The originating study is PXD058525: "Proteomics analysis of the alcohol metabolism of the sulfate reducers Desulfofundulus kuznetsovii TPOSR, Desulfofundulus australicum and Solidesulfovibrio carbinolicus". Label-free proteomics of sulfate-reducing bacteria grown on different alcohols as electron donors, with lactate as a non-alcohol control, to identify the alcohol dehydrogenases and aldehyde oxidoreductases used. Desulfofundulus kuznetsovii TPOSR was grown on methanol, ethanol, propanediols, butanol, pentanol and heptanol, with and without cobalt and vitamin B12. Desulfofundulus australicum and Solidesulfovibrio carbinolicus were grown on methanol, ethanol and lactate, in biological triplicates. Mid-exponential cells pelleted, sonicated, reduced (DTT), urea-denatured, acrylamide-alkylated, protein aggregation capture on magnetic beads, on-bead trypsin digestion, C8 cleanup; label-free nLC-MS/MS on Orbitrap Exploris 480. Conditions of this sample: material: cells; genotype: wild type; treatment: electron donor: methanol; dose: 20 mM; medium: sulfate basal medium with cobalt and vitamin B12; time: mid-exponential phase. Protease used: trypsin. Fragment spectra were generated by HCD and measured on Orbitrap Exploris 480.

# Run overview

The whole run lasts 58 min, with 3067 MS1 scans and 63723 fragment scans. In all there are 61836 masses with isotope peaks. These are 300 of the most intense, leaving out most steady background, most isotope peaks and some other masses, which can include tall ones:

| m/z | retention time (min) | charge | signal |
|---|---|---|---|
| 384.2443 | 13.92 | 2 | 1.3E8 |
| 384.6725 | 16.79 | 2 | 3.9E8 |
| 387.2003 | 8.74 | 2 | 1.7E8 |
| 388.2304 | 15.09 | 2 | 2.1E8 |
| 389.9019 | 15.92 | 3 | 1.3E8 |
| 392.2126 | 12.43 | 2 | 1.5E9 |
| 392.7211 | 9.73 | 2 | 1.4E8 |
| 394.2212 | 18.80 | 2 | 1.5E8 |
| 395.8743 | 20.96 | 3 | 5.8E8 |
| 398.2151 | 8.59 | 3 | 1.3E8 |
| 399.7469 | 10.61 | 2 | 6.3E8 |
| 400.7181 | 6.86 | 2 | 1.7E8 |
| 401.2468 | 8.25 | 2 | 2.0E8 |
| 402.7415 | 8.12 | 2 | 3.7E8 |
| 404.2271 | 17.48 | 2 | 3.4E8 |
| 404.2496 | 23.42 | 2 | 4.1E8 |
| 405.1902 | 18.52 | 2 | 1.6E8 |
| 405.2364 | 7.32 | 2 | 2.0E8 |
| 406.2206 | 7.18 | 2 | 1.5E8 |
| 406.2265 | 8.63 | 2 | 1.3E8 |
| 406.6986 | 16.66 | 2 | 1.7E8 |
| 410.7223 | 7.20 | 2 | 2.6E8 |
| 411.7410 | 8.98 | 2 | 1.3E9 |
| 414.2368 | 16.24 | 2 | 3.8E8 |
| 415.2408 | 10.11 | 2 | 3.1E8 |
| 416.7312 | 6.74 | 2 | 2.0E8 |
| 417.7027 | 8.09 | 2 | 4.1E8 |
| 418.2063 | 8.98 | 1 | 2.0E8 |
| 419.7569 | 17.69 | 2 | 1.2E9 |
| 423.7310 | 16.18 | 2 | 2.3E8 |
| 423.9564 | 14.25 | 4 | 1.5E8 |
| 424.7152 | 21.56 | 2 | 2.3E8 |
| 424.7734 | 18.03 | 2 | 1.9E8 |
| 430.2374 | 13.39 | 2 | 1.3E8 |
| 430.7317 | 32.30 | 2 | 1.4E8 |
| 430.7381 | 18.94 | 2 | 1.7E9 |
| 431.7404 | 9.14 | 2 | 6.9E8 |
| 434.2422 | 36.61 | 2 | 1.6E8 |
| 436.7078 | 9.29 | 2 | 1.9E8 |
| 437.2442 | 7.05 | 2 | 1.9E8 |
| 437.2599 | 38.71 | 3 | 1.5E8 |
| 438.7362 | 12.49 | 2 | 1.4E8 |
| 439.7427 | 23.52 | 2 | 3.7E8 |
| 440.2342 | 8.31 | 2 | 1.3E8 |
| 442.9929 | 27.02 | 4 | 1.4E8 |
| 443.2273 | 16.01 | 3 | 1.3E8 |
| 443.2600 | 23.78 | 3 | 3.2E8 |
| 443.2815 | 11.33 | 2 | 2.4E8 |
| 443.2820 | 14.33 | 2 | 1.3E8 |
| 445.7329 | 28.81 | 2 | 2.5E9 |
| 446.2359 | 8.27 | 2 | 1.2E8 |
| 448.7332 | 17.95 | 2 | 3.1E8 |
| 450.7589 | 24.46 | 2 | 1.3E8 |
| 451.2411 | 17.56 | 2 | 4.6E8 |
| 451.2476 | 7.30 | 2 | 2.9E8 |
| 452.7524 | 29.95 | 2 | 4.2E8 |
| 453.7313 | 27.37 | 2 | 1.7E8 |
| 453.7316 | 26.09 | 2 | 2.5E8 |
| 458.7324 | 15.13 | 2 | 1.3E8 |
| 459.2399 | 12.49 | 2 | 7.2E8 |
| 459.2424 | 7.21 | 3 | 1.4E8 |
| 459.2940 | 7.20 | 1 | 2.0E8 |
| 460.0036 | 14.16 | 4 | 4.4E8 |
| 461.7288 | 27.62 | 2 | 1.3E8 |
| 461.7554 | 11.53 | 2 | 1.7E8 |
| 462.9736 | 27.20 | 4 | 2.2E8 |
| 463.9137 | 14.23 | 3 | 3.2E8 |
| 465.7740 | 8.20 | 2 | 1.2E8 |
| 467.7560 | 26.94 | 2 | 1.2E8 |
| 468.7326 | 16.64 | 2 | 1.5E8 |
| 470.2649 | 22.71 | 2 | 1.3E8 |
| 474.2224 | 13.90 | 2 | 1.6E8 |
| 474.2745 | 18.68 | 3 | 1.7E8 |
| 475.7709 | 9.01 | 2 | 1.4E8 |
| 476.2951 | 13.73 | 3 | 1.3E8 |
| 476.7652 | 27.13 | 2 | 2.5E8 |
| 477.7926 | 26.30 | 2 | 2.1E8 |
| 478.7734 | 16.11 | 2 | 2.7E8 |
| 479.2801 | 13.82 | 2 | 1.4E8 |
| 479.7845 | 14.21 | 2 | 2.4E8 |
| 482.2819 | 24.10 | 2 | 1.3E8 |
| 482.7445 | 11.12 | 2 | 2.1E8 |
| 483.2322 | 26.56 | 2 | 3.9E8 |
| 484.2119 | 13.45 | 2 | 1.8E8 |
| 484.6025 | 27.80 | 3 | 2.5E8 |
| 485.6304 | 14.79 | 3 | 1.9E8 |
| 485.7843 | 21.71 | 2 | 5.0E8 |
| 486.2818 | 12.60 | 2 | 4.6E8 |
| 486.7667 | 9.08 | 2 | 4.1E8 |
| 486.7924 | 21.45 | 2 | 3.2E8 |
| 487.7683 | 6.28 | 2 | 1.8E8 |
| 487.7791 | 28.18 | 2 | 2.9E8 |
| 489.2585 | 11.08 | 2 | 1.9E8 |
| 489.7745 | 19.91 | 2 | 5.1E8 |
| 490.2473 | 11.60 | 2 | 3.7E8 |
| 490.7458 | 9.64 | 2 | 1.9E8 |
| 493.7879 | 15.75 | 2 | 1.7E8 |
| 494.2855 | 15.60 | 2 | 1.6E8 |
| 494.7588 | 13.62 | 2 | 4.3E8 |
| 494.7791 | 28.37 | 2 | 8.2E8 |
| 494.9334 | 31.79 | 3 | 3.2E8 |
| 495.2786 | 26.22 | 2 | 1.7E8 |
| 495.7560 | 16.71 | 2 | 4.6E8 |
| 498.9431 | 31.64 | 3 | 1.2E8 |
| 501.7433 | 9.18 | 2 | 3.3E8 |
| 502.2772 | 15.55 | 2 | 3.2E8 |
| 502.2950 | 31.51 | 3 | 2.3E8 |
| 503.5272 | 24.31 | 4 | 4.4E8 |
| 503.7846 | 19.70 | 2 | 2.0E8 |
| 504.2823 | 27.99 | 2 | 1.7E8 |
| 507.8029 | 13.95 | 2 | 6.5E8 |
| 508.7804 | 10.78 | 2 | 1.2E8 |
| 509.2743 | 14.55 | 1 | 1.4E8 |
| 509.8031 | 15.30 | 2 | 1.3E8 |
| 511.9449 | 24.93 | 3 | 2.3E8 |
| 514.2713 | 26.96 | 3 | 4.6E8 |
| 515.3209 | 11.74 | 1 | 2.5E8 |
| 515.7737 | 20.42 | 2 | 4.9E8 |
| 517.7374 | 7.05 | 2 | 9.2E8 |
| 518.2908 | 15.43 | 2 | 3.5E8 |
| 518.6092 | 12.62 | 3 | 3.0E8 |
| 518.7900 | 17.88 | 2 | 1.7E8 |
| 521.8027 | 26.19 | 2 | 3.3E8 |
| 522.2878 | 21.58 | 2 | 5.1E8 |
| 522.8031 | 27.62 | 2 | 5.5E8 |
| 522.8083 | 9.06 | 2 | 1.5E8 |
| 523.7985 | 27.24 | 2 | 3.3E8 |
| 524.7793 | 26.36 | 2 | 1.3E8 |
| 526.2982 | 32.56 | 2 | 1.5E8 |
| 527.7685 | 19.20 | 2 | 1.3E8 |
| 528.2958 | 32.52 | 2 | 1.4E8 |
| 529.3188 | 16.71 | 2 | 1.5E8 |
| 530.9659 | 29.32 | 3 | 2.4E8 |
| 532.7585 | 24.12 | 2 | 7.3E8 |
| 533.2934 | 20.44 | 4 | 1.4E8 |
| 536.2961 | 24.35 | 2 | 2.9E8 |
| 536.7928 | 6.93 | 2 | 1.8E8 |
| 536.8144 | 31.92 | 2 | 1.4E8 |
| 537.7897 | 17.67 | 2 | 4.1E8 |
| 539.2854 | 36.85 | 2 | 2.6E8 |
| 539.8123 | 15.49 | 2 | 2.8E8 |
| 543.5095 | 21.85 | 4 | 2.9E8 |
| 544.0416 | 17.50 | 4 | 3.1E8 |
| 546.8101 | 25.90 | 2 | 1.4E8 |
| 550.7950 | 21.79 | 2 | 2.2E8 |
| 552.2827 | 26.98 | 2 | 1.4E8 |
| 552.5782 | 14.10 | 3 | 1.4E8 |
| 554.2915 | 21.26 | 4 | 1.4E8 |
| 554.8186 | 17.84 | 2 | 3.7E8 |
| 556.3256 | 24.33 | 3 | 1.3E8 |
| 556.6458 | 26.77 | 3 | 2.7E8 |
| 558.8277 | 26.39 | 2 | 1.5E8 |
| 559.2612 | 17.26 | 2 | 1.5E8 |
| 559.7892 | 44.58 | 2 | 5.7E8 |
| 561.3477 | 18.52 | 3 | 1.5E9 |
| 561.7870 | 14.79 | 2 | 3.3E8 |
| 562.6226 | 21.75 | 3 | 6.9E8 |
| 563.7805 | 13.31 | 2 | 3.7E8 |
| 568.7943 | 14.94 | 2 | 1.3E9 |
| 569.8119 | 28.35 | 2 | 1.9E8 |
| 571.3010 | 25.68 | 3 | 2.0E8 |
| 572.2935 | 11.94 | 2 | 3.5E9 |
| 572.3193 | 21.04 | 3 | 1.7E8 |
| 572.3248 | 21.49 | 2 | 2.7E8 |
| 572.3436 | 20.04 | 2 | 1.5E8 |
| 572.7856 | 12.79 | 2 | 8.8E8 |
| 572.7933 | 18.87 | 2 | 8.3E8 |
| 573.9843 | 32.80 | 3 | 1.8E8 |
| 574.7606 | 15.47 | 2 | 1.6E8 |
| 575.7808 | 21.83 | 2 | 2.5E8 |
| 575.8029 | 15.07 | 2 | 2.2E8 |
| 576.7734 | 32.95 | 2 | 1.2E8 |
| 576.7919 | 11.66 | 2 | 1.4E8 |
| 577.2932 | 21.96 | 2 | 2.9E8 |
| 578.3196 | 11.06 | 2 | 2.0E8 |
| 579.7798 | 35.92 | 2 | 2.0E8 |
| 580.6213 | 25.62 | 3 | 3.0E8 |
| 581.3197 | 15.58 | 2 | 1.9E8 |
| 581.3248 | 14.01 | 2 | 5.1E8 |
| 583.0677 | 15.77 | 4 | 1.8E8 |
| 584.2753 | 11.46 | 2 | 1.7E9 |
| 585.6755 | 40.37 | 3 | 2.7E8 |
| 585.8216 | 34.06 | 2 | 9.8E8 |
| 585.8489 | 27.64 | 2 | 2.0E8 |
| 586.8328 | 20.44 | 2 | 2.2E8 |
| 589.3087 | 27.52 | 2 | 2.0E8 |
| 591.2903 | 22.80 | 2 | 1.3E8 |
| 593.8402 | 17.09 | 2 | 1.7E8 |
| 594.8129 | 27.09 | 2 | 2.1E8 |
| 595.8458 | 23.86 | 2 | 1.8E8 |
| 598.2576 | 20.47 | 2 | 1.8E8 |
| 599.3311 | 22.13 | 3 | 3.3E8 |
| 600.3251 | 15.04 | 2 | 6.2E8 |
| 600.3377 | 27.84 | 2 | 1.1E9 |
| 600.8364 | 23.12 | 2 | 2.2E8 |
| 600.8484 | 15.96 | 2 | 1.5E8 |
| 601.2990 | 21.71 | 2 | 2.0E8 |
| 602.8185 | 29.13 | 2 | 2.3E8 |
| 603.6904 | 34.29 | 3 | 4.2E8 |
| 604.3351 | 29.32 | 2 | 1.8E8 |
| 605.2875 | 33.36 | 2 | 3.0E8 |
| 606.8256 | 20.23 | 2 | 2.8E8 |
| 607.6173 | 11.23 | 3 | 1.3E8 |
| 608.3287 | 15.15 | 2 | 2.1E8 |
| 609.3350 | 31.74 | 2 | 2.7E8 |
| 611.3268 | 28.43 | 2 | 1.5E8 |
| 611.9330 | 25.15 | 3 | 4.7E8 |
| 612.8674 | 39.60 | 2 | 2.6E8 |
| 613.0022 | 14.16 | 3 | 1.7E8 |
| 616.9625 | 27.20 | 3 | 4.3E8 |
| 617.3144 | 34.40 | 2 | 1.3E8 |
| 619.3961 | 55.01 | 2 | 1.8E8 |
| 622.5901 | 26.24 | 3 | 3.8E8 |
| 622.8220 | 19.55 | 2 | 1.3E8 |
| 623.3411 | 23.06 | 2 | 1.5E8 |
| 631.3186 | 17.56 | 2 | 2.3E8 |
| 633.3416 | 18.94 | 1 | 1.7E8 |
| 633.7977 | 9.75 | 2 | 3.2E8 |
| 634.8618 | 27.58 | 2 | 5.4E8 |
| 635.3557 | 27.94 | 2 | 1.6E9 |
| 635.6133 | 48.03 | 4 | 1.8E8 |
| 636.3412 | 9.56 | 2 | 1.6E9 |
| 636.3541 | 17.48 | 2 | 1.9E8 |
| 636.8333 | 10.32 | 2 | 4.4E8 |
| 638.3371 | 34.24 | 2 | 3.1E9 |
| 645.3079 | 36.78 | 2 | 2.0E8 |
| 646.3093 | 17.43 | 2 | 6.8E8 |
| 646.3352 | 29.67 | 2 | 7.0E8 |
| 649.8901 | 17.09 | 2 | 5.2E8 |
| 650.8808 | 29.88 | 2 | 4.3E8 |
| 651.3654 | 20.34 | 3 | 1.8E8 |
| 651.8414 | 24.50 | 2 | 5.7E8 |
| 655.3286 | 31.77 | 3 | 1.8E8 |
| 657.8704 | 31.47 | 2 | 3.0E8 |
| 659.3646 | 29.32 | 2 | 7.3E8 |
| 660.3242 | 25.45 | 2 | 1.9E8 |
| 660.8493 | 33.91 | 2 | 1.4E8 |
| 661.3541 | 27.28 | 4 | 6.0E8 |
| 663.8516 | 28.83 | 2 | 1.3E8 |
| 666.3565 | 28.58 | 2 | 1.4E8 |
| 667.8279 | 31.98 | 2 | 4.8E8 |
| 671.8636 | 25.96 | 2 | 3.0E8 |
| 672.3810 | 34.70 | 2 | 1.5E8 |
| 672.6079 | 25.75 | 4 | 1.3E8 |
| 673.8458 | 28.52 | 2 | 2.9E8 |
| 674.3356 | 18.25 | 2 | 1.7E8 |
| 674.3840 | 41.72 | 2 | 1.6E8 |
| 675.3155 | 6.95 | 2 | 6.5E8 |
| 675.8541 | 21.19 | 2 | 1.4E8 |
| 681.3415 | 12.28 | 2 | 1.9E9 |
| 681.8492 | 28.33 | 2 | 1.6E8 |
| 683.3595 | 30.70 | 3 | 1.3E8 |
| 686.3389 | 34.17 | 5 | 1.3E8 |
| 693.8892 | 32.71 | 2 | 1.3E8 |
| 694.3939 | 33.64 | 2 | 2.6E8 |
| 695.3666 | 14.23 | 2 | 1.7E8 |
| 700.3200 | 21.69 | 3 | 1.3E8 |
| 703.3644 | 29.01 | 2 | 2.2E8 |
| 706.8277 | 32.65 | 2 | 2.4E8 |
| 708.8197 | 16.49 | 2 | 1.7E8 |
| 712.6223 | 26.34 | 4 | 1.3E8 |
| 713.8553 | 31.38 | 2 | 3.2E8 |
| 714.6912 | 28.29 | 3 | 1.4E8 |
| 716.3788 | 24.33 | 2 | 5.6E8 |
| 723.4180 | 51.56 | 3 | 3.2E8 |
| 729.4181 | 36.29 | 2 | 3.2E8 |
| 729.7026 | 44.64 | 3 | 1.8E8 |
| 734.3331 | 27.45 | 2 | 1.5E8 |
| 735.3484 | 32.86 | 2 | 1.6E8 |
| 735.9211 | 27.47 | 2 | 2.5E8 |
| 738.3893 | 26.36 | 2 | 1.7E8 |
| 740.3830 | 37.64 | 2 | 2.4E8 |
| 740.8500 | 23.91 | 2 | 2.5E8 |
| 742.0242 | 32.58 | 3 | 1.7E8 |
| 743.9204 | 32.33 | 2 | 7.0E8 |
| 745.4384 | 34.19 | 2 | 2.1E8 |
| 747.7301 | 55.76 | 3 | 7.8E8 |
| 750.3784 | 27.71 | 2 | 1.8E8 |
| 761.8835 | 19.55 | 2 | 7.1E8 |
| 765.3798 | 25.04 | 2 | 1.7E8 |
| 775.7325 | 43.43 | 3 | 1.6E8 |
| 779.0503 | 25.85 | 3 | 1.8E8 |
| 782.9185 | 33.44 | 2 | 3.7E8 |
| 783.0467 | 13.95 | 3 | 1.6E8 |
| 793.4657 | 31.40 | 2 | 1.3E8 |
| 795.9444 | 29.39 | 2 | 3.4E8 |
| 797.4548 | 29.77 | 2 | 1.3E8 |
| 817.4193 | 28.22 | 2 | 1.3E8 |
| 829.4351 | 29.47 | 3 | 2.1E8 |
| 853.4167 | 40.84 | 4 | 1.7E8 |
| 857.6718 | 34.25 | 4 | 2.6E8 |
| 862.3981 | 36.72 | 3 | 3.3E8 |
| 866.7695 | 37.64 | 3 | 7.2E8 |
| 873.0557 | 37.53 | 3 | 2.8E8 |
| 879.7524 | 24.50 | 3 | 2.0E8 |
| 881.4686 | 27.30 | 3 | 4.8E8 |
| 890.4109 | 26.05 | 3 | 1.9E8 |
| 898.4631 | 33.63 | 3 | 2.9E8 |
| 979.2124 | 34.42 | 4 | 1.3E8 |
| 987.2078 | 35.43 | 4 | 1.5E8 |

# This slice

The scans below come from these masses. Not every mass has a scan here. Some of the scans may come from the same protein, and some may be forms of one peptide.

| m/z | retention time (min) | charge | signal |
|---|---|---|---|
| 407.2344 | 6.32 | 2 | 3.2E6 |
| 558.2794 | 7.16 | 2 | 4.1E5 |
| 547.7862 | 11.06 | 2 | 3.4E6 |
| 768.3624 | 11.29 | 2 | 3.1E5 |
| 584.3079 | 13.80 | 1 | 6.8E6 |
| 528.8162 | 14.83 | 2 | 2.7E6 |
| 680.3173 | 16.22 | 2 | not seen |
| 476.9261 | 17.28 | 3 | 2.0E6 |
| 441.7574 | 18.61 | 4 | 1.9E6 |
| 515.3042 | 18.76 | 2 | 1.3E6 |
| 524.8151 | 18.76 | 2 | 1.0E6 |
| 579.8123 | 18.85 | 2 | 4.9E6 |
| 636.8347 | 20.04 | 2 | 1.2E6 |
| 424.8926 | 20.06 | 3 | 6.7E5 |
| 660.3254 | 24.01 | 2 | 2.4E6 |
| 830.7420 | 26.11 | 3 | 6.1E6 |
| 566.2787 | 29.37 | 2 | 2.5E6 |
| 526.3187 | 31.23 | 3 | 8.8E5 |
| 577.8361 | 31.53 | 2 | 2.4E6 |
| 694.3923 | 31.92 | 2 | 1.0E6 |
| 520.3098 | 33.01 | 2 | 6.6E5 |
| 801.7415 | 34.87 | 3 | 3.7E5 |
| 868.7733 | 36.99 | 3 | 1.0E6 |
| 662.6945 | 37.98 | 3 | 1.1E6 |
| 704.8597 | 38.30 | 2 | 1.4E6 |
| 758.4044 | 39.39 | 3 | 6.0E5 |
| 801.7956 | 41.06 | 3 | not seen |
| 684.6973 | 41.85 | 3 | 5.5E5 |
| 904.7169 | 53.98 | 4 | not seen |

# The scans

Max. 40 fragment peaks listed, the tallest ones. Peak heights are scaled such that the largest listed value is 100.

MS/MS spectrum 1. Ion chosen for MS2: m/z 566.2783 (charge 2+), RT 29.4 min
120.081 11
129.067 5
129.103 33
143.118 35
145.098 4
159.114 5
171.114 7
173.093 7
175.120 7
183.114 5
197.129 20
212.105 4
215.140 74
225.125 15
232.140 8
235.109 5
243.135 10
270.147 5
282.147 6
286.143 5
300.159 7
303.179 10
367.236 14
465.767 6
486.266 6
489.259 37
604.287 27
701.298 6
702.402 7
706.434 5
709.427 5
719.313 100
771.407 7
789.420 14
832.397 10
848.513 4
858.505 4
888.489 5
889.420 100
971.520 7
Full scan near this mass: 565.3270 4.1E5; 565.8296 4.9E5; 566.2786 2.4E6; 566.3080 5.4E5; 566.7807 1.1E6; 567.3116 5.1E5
Proposed sequence: EIGIDDWAGR
How sure: near certain
Not ruled out: -
Protein: TrkA family potassium uptake protein (C3Y92_00450, A0A4P6HX25, Solidesulfovibrio carbinolicus)
Fragment annotation: 129.067 int. AG, 143.118 int. IG-CO, 171.114 int. IG, 175.120 y1, 215.140 a2, 225.125 b2-H2O, 232.140 y2, 243.135 b2, 282.147 b3-H2O, 286.143 int. GID, 300.159 b3, 303.179 y3, 489.259 y4, 604.287 y5, 701.298 y6-H2O, 719.313 y6, 832.397 y7, 889.420 y8

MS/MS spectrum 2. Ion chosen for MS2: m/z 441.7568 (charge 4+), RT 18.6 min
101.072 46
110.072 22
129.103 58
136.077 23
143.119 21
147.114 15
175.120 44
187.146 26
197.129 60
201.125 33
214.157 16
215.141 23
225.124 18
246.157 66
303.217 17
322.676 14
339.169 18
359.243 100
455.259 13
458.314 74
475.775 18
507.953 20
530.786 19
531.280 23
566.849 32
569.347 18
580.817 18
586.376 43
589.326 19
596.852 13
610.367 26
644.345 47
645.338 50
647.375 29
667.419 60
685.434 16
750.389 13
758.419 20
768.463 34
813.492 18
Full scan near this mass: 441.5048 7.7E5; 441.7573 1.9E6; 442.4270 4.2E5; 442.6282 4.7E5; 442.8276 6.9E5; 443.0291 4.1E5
Proposed sequence: QLDLTNKHQVQVIAR picked at isotope +1
How sure: near certain
Not ruled out: -
Protein: TrkA family potassium uptake protein (C3Y92_00450, A0A4P6HX25, Solidesulfovibrio carbinolicus)
Fragment annotation: 101.072 a1, 110.072 immonium H, 175.120 y1, 187.146 int. LT-CO, 197.129 int. LT-H2O, 214.157 a2, 215.141 int. LT, 225.124 b2-NH3, 246.157 y2, 339.169 b3-H2O, 359.243 y3, 458.314 y4, 475.775 y8++, 507.953 y13+++, 530.786 b9-H2O++, 531.280 b9-NH3++, 569.347 y5-NH3, 580.817 b10-NH3++, 586.376 y5, 589.326 b10++, 596.852 y10++, 644.345 b11-H2O++, 647.375 y11++, 685.434 y6, 813.492 y7

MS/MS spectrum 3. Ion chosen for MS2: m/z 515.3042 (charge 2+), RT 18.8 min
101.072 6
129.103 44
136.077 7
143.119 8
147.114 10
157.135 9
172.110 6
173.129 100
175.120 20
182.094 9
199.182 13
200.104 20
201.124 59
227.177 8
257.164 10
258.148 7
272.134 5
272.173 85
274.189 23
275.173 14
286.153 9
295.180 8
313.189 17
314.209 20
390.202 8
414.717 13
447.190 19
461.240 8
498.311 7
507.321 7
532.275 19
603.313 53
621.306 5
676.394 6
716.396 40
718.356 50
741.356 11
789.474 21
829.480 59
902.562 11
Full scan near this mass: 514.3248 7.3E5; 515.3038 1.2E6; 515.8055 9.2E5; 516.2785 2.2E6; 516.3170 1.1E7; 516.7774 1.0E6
Proposed sequence: TVLLAAADQK
How sure: near certain
Not ruled out: -
Protein: Pilus assembly protein PilZ (C3Y92_15235, A0A4P6HMP5, Solidesulfovibrio carbinolicus)
Fragment annotation: 101.072 immonium Q, 129.103 y1-H2O, 147.114 y1, 173.129 a2, 199.182 int. LL-CO, 201.124 b2, 227.177 int. LL, 257.164 y2-H2O, 258.148 y2-NH3, 275.173 y2, 314.209 b3, 390.202 y3, 461.240 y4, 532.275 y5, 603.313 y6, 716.396 y7, 829.480 y8

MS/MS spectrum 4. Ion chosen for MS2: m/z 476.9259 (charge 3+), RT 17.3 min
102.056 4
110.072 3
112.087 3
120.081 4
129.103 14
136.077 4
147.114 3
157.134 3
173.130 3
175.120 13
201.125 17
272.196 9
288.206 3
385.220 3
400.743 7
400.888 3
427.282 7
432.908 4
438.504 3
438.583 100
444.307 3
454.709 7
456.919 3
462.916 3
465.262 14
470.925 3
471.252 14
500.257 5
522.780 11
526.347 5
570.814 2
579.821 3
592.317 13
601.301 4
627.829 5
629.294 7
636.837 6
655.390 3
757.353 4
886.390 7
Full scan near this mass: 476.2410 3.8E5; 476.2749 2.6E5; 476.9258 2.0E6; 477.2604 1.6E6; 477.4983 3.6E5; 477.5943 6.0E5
Proposed sequence: DLRDEQEVLRR
How sure: near certain
Not ruled out: -
Protein: histidine kinase (C3Y92_03250, A0A4P6HKB7, Solidesulfovibrio carbinolicus)
Fragment annotation: 102.056 immonium E, 112.087 immonium R-NH3, 175.120 y1, 201.125 a2, 272.196 y4++, 385.220 b3, 400.743 y6++, 400.888 y9+++, 427.282 y3-NH3, 438.583 y10+++, 444.307 y3, 465.262 y7++, 470.925 precursor-H2O+++, 471.252 precursor-NH3+++, 522.780 y8++, 526.347 y4-NH3, 592.317 y9-NH3++, 601.301 a5, 627.829 b10++, 629.294 b5, 655.390 y5-NH3, 757.353 b6, 886.390 b7

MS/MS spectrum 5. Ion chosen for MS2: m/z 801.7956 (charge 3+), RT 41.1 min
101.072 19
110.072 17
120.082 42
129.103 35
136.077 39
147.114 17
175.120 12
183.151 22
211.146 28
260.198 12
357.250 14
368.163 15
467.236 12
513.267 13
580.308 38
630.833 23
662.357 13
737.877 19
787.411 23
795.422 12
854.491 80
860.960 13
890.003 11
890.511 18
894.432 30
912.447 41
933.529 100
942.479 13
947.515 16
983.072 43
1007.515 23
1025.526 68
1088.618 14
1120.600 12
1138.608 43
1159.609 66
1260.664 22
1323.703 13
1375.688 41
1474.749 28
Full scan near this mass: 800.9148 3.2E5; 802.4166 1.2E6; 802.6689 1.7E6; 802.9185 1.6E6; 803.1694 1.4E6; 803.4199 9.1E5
Proposed sequence: LDPLVSAPAARPQLIQAAATLMR
How sure: very likely
Not ruled out: -
Protein: Pilus assembly protein PilZ (C3Y92_15235, A0A4P6HMP5, Solidesulfovibrio carbinolicus)
Fragment annotation: 101.072 immonium Q, 175.120 y1, 662.357 y6, 854.491 y16++, 890.003 y17++, 890.511 y17++ isotope, 933.529 y18++, 983.072 y19++
Another precursor seems to contribute: ETELRPADLIQGYFVVDTPDADFEKPIK/4 at m/z 802.42, with 147.114 y1, 260.198 y2, 357.250 y3, 912.447 b8, 1025.526 b9, 1159.609 y10, 1323.703 b12, 1375.688 y12, 1474.749 y13

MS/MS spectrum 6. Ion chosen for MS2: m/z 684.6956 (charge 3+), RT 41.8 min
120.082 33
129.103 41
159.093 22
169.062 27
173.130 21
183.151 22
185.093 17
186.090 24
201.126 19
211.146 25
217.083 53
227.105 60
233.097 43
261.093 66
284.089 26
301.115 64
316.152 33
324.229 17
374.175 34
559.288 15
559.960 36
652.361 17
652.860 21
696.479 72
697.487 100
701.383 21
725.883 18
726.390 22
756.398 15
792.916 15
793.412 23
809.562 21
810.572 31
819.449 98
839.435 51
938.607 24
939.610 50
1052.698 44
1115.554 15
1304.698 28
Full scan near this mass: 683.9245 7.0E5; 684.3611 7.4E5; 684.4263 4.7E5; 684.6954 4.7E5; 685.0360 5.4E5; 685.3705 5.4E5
Proposed sequence: GQDIPLLAQHFLTHFADK picked at isotope +1
How sure: toss-up
Not ruled out: -
Protein: Two-component system response regulator (C3Y92_09030, A0A4P6HMY4, Solidesulfovibrio carbinolicus), if the peptide is right
Fragment annotation: 120.082 immonium F, 129.103 y1-H2O, 169.062 b2-NH3, 186.090 b2, 284.089 b3-NH3, 301.115 b3, 316.152 y3-NH3, 324.229 int. IPL, 819.449 y14++, 1115.554 y9

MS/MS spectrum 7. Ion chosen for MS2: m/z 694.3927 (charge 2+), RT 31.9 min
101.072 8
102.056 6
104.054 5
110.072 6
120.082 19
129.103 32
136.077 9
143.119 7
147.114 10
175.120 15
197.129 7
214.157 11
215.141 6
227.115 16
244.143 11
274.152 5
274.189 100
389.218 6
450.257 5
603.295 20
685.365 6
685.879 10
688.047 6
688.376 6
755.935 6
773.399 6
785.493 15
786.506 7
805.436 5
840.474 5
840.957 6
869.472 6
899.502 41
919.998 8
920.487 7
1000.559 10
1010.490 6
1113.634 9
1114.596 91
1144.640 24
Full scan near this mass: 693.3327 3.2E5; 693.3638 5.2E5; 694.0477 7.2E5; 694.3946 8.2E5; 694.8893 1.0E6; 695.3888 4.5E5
Proposed sequence: SRPFDAVLLDVR
How sure: near certain
Not ruled out: -
Protein: Two-component system response regulator (C3Y92_09030, A0A4P6HMY4, Solidesulfovibrio carbinolicus)
Fragment annotation: 120.082 immonium F, 175.120 y1, 227.115 b2-NH3, 244.143 b2, 274.189 y2, 389.218 y3, 603.295 b5, 685.879 precursor-NH3++, 773.399 b7, 785.493 y7, 1114.596 b10, 1144.640 y10

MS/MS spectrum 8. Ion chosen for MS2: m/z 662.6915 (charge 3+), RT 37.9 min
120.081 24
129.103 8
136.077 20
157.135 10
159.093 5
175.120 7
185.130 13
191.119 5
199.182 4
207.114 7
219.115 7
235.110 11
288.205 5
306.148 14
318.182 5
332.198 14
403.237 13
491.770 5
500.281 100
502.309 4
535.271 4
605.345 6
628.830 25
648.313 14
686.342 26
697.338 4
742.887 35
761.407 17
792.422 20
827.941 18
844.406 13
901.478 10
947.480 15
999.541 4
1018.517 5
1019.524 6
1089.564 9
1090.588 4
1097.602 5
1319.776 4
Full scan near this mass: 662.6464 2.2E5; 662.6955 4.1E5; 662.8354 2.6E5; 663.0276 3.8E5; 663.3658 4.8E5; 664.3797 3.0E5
Proposed sequence: ALFAVLDAADPAFAANRPR
How sure: very likely
Not ruled out: -
Protein: Uncharacterized protein (C3Y92_14145, A0A4P6HQ85, Solidesulfovibrio carbinolicus)
Fragment annotation: 120.081 immonium F, 157.135 a2, 175.120 y1, 185.130 b2, 191.119 int. FA-CO, 219.115 int. FA, 318.182 int. FAV, 332.198 b3, 403.237 b4, 491.770 y9-NH3++, 500.281 y9++, 502.309 b5, 628.830 y12++, 686.342 y13++, 742.887 y14++, 792.422 y15++, 827.941 y16++, 901.478 y17++, 999.541 y9
Another precursor seems to contribute: YAAAWIEAAMAR/2 at m/z 662.33, with 235.110 b2, 306.148 b3, 648.313 y6, 761.407 y7, 947.480 y8, 1018.517 y9, 1089.564 y10

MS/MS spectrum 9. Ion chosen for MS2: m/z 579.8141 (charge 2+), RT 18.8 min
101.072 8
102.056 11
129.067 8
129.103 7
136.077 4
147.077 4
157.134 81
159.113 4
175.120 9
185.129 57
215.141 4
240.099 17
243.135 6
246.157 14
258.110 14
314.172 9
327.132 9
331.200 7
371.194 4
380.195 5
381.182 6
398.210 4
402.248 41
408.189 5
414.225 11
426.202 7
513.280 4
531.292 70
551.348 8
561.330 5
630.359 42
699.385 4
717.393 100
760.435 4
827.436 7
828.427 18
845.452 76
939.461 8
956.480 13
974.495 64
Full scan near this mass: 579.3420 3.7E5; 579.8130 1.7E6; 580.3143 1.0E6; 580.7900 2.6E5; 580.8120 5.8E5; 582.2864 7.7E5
Proposed sequence: ALEQSVEGVAR
How sure: near certain
Not ruled out: -
Protein: histidine kinase (C3Y92_03250, A0A4P6HKB7, Solidesulfovibrio carbinolicus)
Fragment annotation: 101.072 immonium Q, 102.056 immonium E, 157.134 a2, 175.120 y1, 185.129 b2, 215.141 int. LE-CO, 240.099 int. EQ-H2O, 243.135 int. LE, 246.157 y2, 258.110 int. EQ, 314.172 b3, 371.194 int. LEQ, 402.248 y4, 414.225 y8-H2O++, 513.280 y5-H2O, 531.292 y5, 630.359 y6, 699.385 y7-H2O, 717.393 y7, 827.436 y8-H2O, 828.427 y8-NH3, 845.452 y8, 956.480 y9-H2O, 974.495 y9

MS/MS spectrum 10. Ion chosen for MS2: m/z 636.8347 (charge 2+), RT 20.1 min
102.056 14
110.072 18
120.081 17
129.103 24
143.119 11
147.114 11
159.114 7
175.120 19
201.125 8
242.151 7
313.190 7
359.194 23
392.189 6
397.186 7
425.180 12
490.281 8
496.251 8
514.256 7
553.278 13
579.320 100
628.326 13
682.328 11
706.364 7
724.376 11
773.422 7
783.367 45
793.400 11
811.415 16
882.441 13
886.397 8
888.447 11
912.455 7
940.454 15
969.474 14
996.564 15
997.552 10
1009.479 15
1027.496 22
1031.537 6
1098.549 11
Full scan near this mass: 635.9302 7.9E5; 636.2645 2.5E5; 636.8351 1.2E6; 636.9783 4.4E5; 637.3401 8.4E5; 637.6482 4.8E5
Proposed sequence: DLRDEQEVLR
How sure: very likely
Not ruled out: -
Protein: histidine kinase (C3Y92_03250, A0A4P6HKB7, Solidesulfovibrio carbinolicus)
Fragment annotation: 102.056 immonium E, 175.120 y1, 201.125 a2, 579.320 y9++, 628.326 precursor-NH3++, 773.422 y6, 886.397 b7, 888.447 y7, 1098.549 b9
Another precursor seems to contribute: GRYLFSSESVTEGHPDK/3 at m/z 636.98, with 147.114 y1, 359.194 y3, 490.281 b4, 496.251 y4, 553.278 y5, 783.367 y7, 811.415 b7, 882.441 y8, 940.454 b8, 969.474 y9, 1027.496 b9

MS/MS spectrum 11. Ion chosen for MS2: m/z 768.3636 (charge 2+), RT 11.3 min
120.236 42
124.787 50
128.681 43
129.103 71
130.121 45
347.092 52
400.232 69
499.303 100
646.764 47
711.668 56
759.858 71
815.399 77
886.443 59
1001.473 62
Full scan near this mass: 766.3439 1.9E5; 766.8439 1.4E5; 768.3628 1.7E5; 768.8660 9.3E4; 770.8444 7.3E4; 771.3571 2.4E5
Proposed sequence: KDYQDAGGSDVPQR
How sure: very likely
Not ruled out: -
Protein: Sigma-54 factor interaction domain-containing protein (C3Y92_02015, A0A4V0YQF1, Solidesulfovibrio carbinolicus)
Fragment annotation: 400.232 y3, 499.303 y4, 759.858 precursor-NH3++, 815.399 y8, 886.443 y9, 1001.473 y10

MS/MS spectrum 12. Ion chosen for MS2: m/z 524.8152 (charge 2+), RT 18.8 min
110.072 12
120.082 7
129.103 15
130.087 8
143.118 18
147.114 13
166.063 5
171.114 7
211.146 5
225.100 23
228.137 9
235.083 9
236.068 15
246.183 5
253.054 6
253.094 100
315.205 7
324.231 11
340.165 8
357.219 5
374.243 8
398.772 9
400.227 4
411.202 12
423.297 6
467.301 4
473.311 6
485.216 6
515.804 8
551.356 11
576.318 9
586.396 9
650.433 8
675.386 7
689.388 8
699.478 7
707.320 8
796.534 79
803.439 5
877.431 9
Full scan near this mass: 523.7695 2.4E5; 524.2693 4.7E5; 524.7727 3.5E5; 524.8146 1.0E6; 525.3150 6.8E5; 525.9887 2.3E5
Proposed sequence: DHPLLVQVK
How sure: near certain
Not ruled out: -
Protein: Pilus assembly protein PilZ (C3Y92_15235, A0A4P6HMP5, Solidesulfovibrio carbinolicus)
Fragment annotation: 110.072 immonium H, 129.103 y1-H2O, 130.087 y1-NH3, 147.114 y1, 211.146 int. PL, 225.100 a2, 228.137 int. VQ, 235.083 b2-H2O, 246.183 y2, 253.094 b2, 324.231 int. PLL, 357.219 y3-NH3, 374.243 y3, 398.772 y7++, 423.297 int. PLLV, 467.301 y8++, 473.311 y4, 515.804 precursor-H2O++, 551.356 int. PLLVQ, 576.318 b5, 586.396 y5, 675.386 b6, 699.478 y6, 796.534 y7, 803.439 b7

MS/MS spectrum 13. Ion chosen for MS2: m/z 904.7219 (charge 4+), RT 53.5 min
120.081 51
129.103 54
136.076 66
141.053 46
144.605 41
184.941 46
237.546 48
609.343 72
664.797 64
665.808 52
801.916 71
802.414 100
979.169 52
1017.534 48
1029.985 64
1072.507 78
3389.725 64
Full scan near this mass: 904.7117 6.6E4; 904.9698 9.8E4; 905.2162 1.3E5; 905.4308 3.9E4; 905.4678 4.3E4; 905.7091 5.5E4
Proposed sequence: not identified

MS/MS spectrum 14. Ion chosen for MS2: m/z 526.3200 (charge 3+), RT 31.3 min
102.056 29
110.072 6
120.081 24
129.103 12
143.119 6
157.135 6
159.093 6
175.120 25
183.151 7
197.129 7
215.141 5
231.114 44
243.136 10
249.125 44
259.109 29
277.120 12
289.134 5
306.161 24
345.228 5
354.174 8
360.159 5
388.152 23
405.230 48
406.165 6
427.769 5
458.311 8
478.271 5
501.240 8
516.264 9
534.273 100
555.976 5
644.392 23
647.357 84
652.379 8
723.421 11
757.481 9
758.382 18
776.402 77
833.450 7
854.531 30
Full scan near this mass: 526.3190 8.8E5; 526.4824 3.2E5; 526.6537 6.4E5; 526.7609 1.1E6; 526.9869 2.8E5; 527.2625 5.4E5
Proposed sequence: LAGKPNAAPLWLGIR
How sure: near certain
Not ruled out: -
Protein: Pilus assembly protein PilZ (C3Y92_15235, A0A4P6HMP5, Solidesulfovibrio carbinolicus)
Fragment annotation: 157.135 a2, 159.093 immonium W, 175.120 y1, 345.228 y3, 427.769 y7++, 458.311 y4, 644.392 y5, 652.379 b7, 723.421 b8, 757.481 y6, 854.531 y7
Another precursor seems to contribute: EFELEVMR/2 at m/z 526.76, with 277.120 b2, 306.161 y2, 405.230 y3, 406.165 b3, 534.273 y4, 647.357 y5, 776.402 y6

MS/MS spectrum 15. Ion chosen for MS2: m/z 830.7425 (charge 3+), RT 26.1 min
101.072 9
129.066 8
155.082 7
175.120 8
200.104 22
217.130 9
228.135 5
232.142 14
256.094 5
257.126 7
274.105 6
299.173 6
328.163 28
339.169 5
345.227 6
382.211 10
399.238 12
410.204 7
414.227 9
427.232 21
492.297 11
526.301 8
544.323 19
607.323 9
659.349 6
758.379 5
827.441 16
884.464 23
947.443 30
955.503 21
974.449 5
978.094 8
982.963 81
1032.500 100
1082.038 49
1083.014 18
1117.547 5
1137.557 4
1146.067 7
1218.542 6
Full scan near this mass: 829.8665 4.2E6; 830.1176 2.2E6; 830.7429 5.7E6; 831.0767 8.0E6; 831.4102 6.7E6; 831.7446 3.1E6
Proposed sequence: QQAFYGEENTLEVPGNDGRPIR
How sure: toss-up
Not ruled out: -
Protein: DUF115 domain-containing protein (GFC01_04110, A0A6N7IPE4, Desulfofundulus thermobenzoicus), if the peptide is right
Fragment annotation: 101.072 a1, 175.120 y1, 257.126 b2, 328.163 b3, 414.227 y7++, 827.441 y7, 884.464 y8, 1082.038 y19++, 1117.547 y20++

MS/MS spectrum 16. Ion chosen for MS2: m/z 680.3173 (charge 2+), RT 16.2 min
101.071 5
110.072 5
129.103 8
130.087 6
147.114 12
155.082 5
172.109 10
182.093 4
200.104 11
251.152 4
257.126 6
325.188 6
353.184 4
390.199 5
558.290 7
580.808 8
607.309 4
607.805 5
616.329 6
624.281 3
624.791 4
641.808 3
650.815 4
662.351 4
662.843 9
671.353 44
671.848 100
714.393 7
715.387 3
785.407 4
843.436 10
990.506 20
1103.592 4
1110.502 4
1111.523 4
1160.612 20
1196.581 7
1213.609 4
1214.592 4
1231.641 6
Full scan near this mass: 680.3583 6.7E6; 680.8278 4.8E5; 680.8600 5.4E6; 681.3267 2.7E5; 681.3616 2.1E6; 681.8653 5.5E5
Proposed sequence: HGGSIDFESEPGK
How sure: toss-up
Not ruled out: -
Protein: histidine kinase (C3Y92_03250, A0A4P6HKB7, Solidesulfovibrio carbinolicus), if the peptide is right
Fragment annotation: 110.072 immonium H, 129.103 y1-H2O, 130.087 y1-NH3, 147.114 y1
Another precursor seems to contribute: QAGLFERPAGGEK/2 at m/z 680.36, with 200.104 b2, 257.126 b3, 390.199 y4, 558.290 y6, 714.393 y7, 843.436 y8, 990.506 y9, 1103.592 y10, 1160.612 y11, 1231.641 y12

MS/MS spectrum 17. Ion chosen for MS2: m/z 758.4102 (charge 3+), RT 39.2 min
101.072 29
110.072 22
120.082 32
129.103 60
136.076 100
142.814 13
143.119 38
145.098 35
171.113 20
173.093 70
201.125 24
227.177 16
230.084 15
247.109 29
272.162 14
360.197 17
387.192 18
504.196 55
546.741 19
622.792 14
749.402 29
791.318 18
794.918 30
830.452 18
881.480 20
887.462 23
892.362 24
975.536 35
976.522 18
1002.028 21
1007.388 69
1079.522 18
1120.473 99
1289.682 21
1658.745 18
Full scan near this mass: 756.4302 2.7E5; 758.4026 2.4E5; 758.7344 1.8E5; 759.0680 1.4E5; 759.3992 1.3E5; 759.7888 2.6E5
Proposed sequence: TAVDLNAAVENTVTVAKNEWK
How sure: very likely
Not ruled out: -
Protein: histidine kinase (C3Y92_03250, A0A4P6HKB7, Solidesulfovibrio carbinolicus)
Fragment annotation: 129.103 y1-H2O, 145.098 a2, 173.093 b2, 272.162 b3, 387.192 b4, 794.918 y14++, 830.452 y15++, 887.462 y16++, 975.536 y8, 1289.682 y11

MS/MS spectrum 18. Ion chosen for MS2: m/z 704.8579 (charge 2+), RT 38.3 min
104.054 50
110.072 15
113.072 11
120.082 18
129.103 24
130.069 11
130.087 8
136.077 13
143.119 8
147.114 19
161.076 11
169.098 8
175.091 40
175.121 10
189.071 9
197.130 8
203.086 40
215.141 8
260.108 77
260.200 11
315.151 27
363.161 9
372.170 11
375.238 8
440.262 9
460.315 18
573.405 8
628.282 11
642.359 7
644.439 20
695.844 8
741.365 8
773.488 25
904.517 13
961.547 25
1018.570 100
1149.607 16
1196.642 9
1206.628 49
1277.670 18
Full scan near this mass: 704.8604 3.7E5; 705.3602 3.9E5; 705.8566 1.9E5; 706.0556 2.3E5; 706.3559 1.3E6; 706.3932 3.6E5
Proposed sequence: MAGMGGMEALSLIK
How sure: near certain
Not ruled out: -
Protein: Two-component system response regulator (C3Y92_09030, A0A4P6HMY4, Solidesulfovibrio carbinolicus)
Fragment annotation: 104.054 immonium M, 129.103 y1-H2O, 130.087 y1-NH3, 147.114 y1, 161.076 int. GM-CO, 175.091 a2, 189.071 int. GM, 203.086 b2, 260.108 b3, 260.200 y2, 460.315 y4, 573.405 y5, 644.439 y6, 695.844 precursor-H2O++, 773.488 y7, 904.517 y8, 961.547 y9, 1018.570 y10, 1149.607 y11, 1206.628 y12, 1277.670 y13

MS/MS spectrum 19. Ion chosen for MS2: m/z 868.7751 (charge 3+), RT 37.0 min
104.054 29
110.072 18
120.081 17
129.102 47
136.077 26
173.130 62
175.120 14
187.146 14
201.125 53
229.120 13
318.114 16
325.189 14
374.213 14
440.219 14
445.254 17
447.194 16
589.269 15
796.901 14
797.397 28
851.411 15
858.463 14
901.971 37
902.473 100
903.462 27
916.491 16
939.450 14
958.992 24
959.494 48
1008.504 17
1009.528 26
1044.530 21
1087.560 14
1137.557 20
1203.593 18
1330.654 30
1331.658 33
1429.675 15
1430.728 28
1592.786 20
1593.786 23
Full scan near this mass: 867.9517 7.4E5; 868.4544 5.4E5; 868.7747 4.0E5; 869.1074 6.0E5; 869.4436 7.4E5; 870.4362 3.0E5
Proposed sequence: SLMDAAVNPIYVQDTAGHYIGVNR
How sure: very likely
Not ruled out: -
Protein: histidine kinase (C3Y92_03250, A0A4P6HKB7, Solidesulfovibrio carbinolicus)
Fragment annotation: 104.054 immonium M, 110.072 immonium H, 136.077 immonium Y, 173.130 a2, 175.120 y1, 201.125 b2, 318.114 int. MDA, 325.189 int. NPI, 374.213 int. PIY, 445.254 y4, 447.194 b4, 589.269 b6, 796.901 y14++, 858.463 y7, 901.971 y16++, 958.992 y17++, 959.494 y17++ isotope, 1087.560 y10, 1330.654 y12, 1331.658 y12 isotope, 1592.786 y14, 1593.786 y14 isotope

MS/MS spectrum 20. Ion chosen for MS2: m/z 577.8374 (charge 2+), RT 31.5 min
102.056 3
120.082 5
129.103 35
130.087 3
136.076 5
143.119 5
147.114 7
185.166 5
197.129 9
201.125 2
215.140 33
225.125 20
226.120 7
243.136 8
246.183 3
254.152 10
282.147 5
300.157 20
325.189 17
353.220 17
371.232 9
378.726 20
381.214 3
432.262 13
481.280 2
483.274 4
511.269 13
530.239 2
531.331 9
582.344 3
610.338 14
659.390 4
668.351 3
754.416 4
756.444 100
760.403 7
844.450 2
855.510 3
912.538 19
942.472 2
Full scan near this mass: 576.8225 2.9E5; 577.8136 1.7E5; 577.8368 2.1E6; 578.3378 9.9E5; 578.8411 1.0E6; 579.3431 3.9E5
Proposed sequence: ELGVPQVWVK
How sure: near certain
Not ruled out: -
Protein: TrkA family potassium uptake protein (C3Y92_00450, A0A4P6HX25, Solidesulfovibrio carbinolicus)
Fragment annotation: 102.056 a1, 129.103 y1-H2O, 130.087 y1-NH3, 147.114 y1, 197.129 int. VP, 215.140 a2, 225.125 b2-H2O, 226.120 int. PQ, 243.136 b2, 246.183 y2, 254.152 int. GVP, 282.147 b3-H2O, 300.157 b3, 325.189 int. VPQ, 378.726 y6++, 381.214 b4-H2O, 432.262 y3, 511.269 int. PQVW, 531.331 y4, 610.338 int. PQVWV, 659.390 y5, 756.444 y6, 855.510 y7, 912.538 y8

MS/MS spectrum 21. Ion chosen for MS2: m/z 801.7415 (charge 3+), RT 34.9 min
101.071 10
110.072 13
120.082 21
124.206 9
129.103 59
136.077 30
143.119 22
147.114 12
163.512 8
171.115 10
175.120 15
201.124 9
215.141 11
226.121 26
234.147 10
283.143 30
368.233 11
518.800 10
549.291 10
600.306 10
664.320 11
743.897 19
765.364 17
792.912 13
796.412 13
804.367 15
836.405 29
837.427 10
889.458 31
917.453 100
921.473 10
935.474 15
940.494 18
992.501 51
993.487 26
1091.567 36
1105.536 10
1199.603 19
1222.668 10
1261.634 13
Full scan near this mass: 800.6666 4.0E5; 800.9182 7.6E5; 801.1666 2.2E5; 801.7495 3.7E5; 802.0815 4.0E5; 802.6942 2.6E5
Proposed sequence: ARFEDAGGIPQGIVGVATDVTDSK
How sure: very likely
Not ruled out: -
Protein: histidine kinase (C3Y92_03250, A0A4P6HKB7, Solidesulfovibrio carbinolicus)
Fragment annotation: 101.071 immonium Q, 120.082 immonium F, 129.103 y1-H2O, 143.119 int. GI-CO, 147.114 y1, 171.115 int. GI, 201.124 int. VT, 226.121 int. PQ, 234.147 y2, 283.143 int. PQG, 549.291 y5, 664.320 y6, 743.897 y15++, 765.364 y7, 804.367 b8, 836.405 y8, 889.458 a9, 917.453 b9, 935.474 y9, 992.501 y10, 1091.567 y11

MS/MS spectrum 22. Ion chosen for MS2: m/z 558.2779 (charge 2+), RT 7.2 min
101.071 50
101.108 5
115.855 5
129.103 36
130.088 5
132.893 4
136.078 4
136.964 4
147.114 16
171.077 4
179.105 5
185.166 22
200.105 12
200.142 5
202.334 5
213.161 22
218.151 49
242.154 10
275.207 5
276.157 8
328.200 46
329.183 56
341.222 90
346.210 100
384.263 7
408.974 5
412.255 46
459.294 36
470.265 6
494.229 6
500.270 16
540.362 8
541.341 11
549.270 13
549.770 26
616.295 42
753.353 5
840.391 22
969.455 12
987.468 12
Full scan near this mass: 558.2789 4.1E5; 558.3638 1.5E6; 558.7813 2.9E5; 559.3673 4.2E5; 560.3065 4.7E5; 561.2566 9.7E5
Proposed sequence: KFSHPGGEEK
How sure: near certain
Not ruled out: -
Protein: histidine kinase (C3Y92_03250, A0A4P6HKB7, Solidesulfovibrio carbinolicus)
Fragment annotation: 101.108 a1, 129.103 y1-H2O, 130.088 y1-NH3, 147.114 y1, 276.157 y2, 494.229 y9++, 500.270 b4, 549.270 precursor-H2O++, 549.770 precursor-NH3++, 616.295 y6, 753.353 y7, 840.391 b8, 969.455 b9, 987.468 y9

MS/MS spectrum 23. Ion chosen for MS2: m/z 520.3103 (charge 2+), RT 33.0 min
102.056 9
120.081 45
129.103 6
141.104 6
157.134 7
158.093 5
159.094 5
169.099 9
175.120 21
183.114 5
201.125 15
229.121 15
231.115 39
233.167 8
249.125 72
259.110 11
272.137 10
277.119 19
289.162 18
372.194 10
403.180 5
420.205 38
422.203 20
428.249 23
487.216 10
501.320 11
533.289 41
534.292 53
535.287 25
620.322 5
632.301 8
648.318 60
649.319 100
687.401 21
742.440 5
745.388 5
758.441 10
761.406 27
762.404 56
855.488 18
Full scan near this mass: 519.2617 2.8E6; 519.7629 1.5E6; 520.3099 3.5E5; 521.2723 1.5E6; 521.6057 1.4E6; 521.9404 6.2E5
Proposed sequence: ALPAWLVNR
How sure: near certain
Not ruled out: -
Protein: Pilus assembly protein PilZ (C3Y92_15235, A0A4P6HMP5, Solidesulfovibrio carbinolicus)
Fragment annotation: 157.134 a2, 158.093 y1-NH3, 159.094 immonium W, 175.120 y1, 272.137 y2-NH3, 289.162 y2, 428.249 y7++, 501.320 y4, 687.401 y5, 758.441 y6, 855.488 y7
Another precursor seems to contribute: EFLDLMNR/2 at m/z 519.26, with 277.119 b2, 420.205 y3, 533.289 y4, 648.318 y5, 761.406 y6

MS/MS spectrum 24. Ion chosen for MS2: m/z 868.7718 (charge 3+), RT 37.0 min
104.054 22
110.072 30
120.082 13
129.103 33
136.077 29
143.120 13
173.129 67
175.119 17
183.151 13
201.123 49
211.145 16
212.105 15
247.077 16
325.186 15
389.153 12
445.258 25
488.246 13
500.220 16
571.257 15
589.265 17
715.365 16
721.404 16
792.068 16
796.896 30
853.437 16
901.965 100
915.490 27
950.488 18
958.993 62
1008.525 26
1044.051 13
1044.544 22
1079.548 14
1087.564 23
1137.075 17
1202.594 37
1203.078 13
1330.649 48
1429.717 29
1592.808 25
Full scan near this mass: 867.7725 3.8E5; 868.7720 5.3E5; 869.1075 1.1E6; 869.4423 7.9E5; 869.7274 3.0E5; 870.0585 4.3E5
The same precursor as scan 19 and at about the same time. The peaks in common include that scan's y1, y4, y10, y12, y14, y14++, y16++ and y17++.
Proposed sequence: SLMDAAVNPIYVQDTAGHYIGVNR
How sure: near certain
Not ruled out: -
Protein: histidine kinase (C3Y92_03250, A0A4P6HKB7, Solidesulfovibrio carbinolicus)
Fragment annotation: 104.054 immonium M, 110.072 immonium H, 136.077 immonium Y, 173.129 a2, 175.119 y1, 183.151 int. PI-CO, 201.123 b2, 211.145 int. PI, 212.105 int. NP, 247.077 int. MD, 325.186 int. NPI, 389.153 int. MDAA, 445.258 y4, 500.220 b5-H2O, 571.257 b6-H2O, 589.265 b6, 715.365 y13++, 721.404 y6, 796.896 y14++, 853.437 y15++, 901.965 y16++, 915.490 y8, 950.488 y17-NH3++, 958.993 y17++, 1008.525 y18++, 1044.051 y19++, 1044.544 y19++ isotope, 1079.548 y20++, 1087.564 y10, 1137.075 y21++, 1202.594 y11, 1330.649 y12, 1429.717 y13, 1592.808 y14

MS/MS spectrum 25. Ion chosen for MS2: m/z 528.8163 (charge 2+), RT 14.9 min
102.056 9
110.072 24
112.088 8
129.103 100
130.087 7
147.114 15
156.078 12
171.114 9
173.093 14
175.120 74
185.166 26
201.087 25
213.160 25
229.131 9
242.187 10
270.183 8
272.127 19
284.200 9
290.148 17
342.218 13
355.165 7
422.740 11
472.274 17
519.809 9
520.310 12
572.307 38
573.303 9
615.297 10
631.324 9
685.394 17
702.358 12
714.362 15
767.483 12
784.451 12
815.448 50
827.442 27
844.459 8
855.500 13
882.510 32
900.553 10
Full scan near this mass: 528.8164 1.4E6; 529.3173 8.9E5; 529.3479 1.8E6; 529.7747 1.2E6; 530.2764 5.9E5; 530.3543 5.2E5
Proposed sequence: LVIVGREDR
How sure: likely
Not ruled out: -
Protein: TrkA family potassium uptake protein (C3Y92_00450, A0A4P6HX25, Solidesulfovibrio carbinolicus), if the peptide is right
Fragment annotation: 102.056 immonium E, 112.088 immonium R-NH3, 175.120 y1, 185.166 a2, 213.160 b2, 270.183 int. IVG, 290.148 y2, 422.740 y7++, 472.274 y8++, 519.809 precursor-H2O++, 520.310 precursor-NH3++, 615.297 y5-NH3, 714.362 y6-NH3, 767.483 b7, 827.442 y7-NH3, 844.459 y7, 882.510 b8

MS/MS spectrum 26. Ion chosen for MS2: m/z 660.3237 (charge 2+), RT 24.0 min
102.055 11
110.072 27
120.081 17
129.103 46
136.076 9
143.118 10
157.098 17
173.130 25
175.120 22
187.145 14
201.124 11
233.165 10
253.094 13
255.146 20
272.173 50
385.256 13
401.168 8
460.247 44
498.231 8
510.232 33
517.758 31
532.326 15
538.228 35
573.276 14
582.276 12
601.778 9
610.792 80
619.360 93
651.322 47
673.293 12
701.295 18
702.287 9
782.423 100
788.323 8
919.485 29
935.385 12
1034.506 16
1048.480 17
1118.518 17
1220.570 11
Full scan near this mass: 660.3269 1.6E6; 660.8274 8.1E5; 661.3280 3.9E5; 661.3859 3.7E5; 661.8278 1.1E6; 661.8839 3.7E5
Proposed sequence: VGEDHYSFIPR
How sure: near certain
Not ruled out: -
Protein: TrkA family potassium uptake protein (C3Y92_00450, A0A4P6HX25, Solidesulfovibrio carbinolicus)
Fragment annotation: 102.055 immonium E, 110.072 immonium H, 120.081 immonium F, 129.103 a2, 136.076 immonium Y, 157.098 b2, 175.120 y1, 253.094 int. DH, 255.146 y2-NH3, 272.173 y2, 385.256 y3, 401.168 b4, 460.247 y7++, 510.232 a5, 517.758 y8++, 532.326 y4, 538.228 b5, 573.276 b10++, 582.276 y9++, 601.778 y10-H2O++, 610.792 y10++, 619.360 y5, 651.322 precursor-H2O++, 673.293 a6, 701.295 b6, 782.423 y6, 788.323 b7, 919.485 y7, 935.385 b8, 1034.506 y8, 1048.480 b9, 1220.570 y10

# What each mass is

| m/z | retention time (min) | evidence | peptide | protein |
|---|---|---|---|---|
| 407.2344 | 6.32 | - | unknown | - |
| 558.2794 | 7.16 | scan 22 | KFSHPGGEEK | histidine kinase (A0A4P6HKB7) |
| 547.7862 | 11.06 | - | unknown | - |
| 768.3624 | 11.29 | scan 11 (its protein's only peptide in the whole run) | KDYQDAGGSDVPQR | Sigma-54 factor interaction domain-containing protein (A0A4V0YQF1) (rests on one peptide) |
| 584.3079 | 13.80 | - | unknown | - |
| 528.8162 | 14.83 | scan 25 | LVIVGREDR (uncertain) | TrkA family potassium uptake protein (A0A4P6HX25), if the peptide is right |
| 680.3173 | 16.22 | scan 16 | HGGSIDFESEPGK (uncertain) | histidine kinase (A0A4P6HKB7), if the peptide is right |
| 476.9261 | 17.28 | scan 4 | DLRDEQEVLRR | histidine kinase (A0A4P6HKB7) |
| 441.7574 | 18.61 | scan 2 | QLDLTNKHQVQVIAR picked at isotope +1 | TrkA family potassium uptake protein (A0A4P6HX25) |
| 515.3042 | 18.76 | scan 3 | TVLLAAADQK | Pilus assembly protein PilZ (A0A4P6HMP5) |
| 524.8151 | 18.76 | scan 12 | DHPLLVQVK | Pilus assembly protein PilZ (A0A4P6HMP5) |
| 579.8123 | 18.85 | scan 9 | ALEQSVEGVAR | histidine kinase (A0A4P6HKB7) |
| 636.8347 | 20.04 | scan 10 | DLRDEQEVLR | histidine kinase (A0A4P6HKB7) |
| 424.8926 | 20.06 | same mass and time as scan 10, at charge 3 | DLRDEQEVLR | histidine kinase (A0A4P6HKB7) |
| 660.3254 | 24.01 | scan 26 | VGEDHYSFIPR | TrkA family potassium uptake protein (A0A4P6HX25) |
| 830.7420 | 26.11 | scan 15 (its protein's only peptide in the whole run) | QQAFYGEENTLEVPGNDGRPIR (uncertain) | DUF115 domain-containing protein (A0A6N7IPE4), if the peptide is right (rests on one peptide) |
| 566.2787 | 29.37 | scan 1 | EIGIDDWAGR | TrkA family potassium uptake protein (A0A4P6HX25) |
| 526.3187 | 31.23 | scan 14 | LAGKPNAAPLWLGIR | Pilus assembly protein PilZ (A0A4P6HMP5) |
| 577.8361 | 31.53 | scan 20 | ELGVPQVWVK | TrkA family potassium uptake protein (A0A4P6HX25) |
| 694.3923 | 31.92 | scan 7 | SRPFDAVLLDVR | Two-component system response regulator (A0A4P6HMY4) |
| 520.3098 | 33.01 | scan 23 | ALPAWLVNR | Pilus assembly protein PilZ (A0A4P6HMP5) |
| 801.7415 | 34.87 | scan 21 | ARFEDAGGIPQGIVGVATDVTDSK | histidine kinase (A0A4P6HKB7) |
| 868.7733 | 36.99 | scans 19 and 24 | SLMDAAVNPIYVQDTAGHYIGVNR | histidine kinase (A0A4P6HKB7) |
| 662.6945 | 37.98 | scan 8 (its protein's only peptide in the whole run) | ALFAVLDAADPAFAANRPR | Uncharacterized protein (A0A4P6HQ85) (rests on one peptide) |
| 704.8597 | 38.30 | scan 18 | MAGMGGMEALSLIK | Two-component system response regulator (A0A4P6HMY4) |
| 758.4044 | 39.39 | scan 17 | TAVDLNAAVENTVTVAKNEWK | histidine kinase (A0A4P6HKB7) |
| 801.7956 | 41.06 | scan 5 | LDPLVSAPAARPQLIQAAATLMR | Pilus assembly protein PilZ (A0A4P6HMP5) |
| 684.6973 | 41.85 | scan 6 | GQDIPLLAQHFLTHFADK picked at isotope +1 (uncertain) | Two-component system response regulator (A0A4P6HMY4), if the peptide is right |
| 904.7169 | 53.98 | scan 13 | unknown | - |

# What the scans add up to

- Scans 1, 2, 20 and 26: 4 peptides of TrkA family potassium uptake protein (C3Y92_00450, A0A4P6HX25, Solidesulfovibrio carbinolicus). These scans cover residues 91-100, 152-161, 165-179 and 182-192 of its 217 residues. Scan 25 may belong here too.
- Scans 3, 5, 12, 14 and 23: 5 peptides of Pilus assembly protein PilZ (C3Y92_15235, A0A4P6HMP5, Solidesulfovibrio carbinolicus). These scans cover residues 20-42, 71-79, 331-340 and 515-538 of its 595 residues.
- Scans 4, 9, 10, 17, 19, 21, 22 and 24: 7 peptides of histidine kinase (C3Y92_03250, A0A4P6HKB7, Solidesulfovibrio carbinolicus). These scans cover residues 134-157, 222-245, 250-260, 462-472 and 482-512 of its 658 residues. Scan 16 may belong here too.
- Scans 7 and 18: 2 peptides of Two-component system response regulator (C3Y92_09030, A0A4P6HMY4, Solidesulfovibrio carbinolicus). These scans cover residues 44-69 of its 459 residues. Scan 6 may belong here too.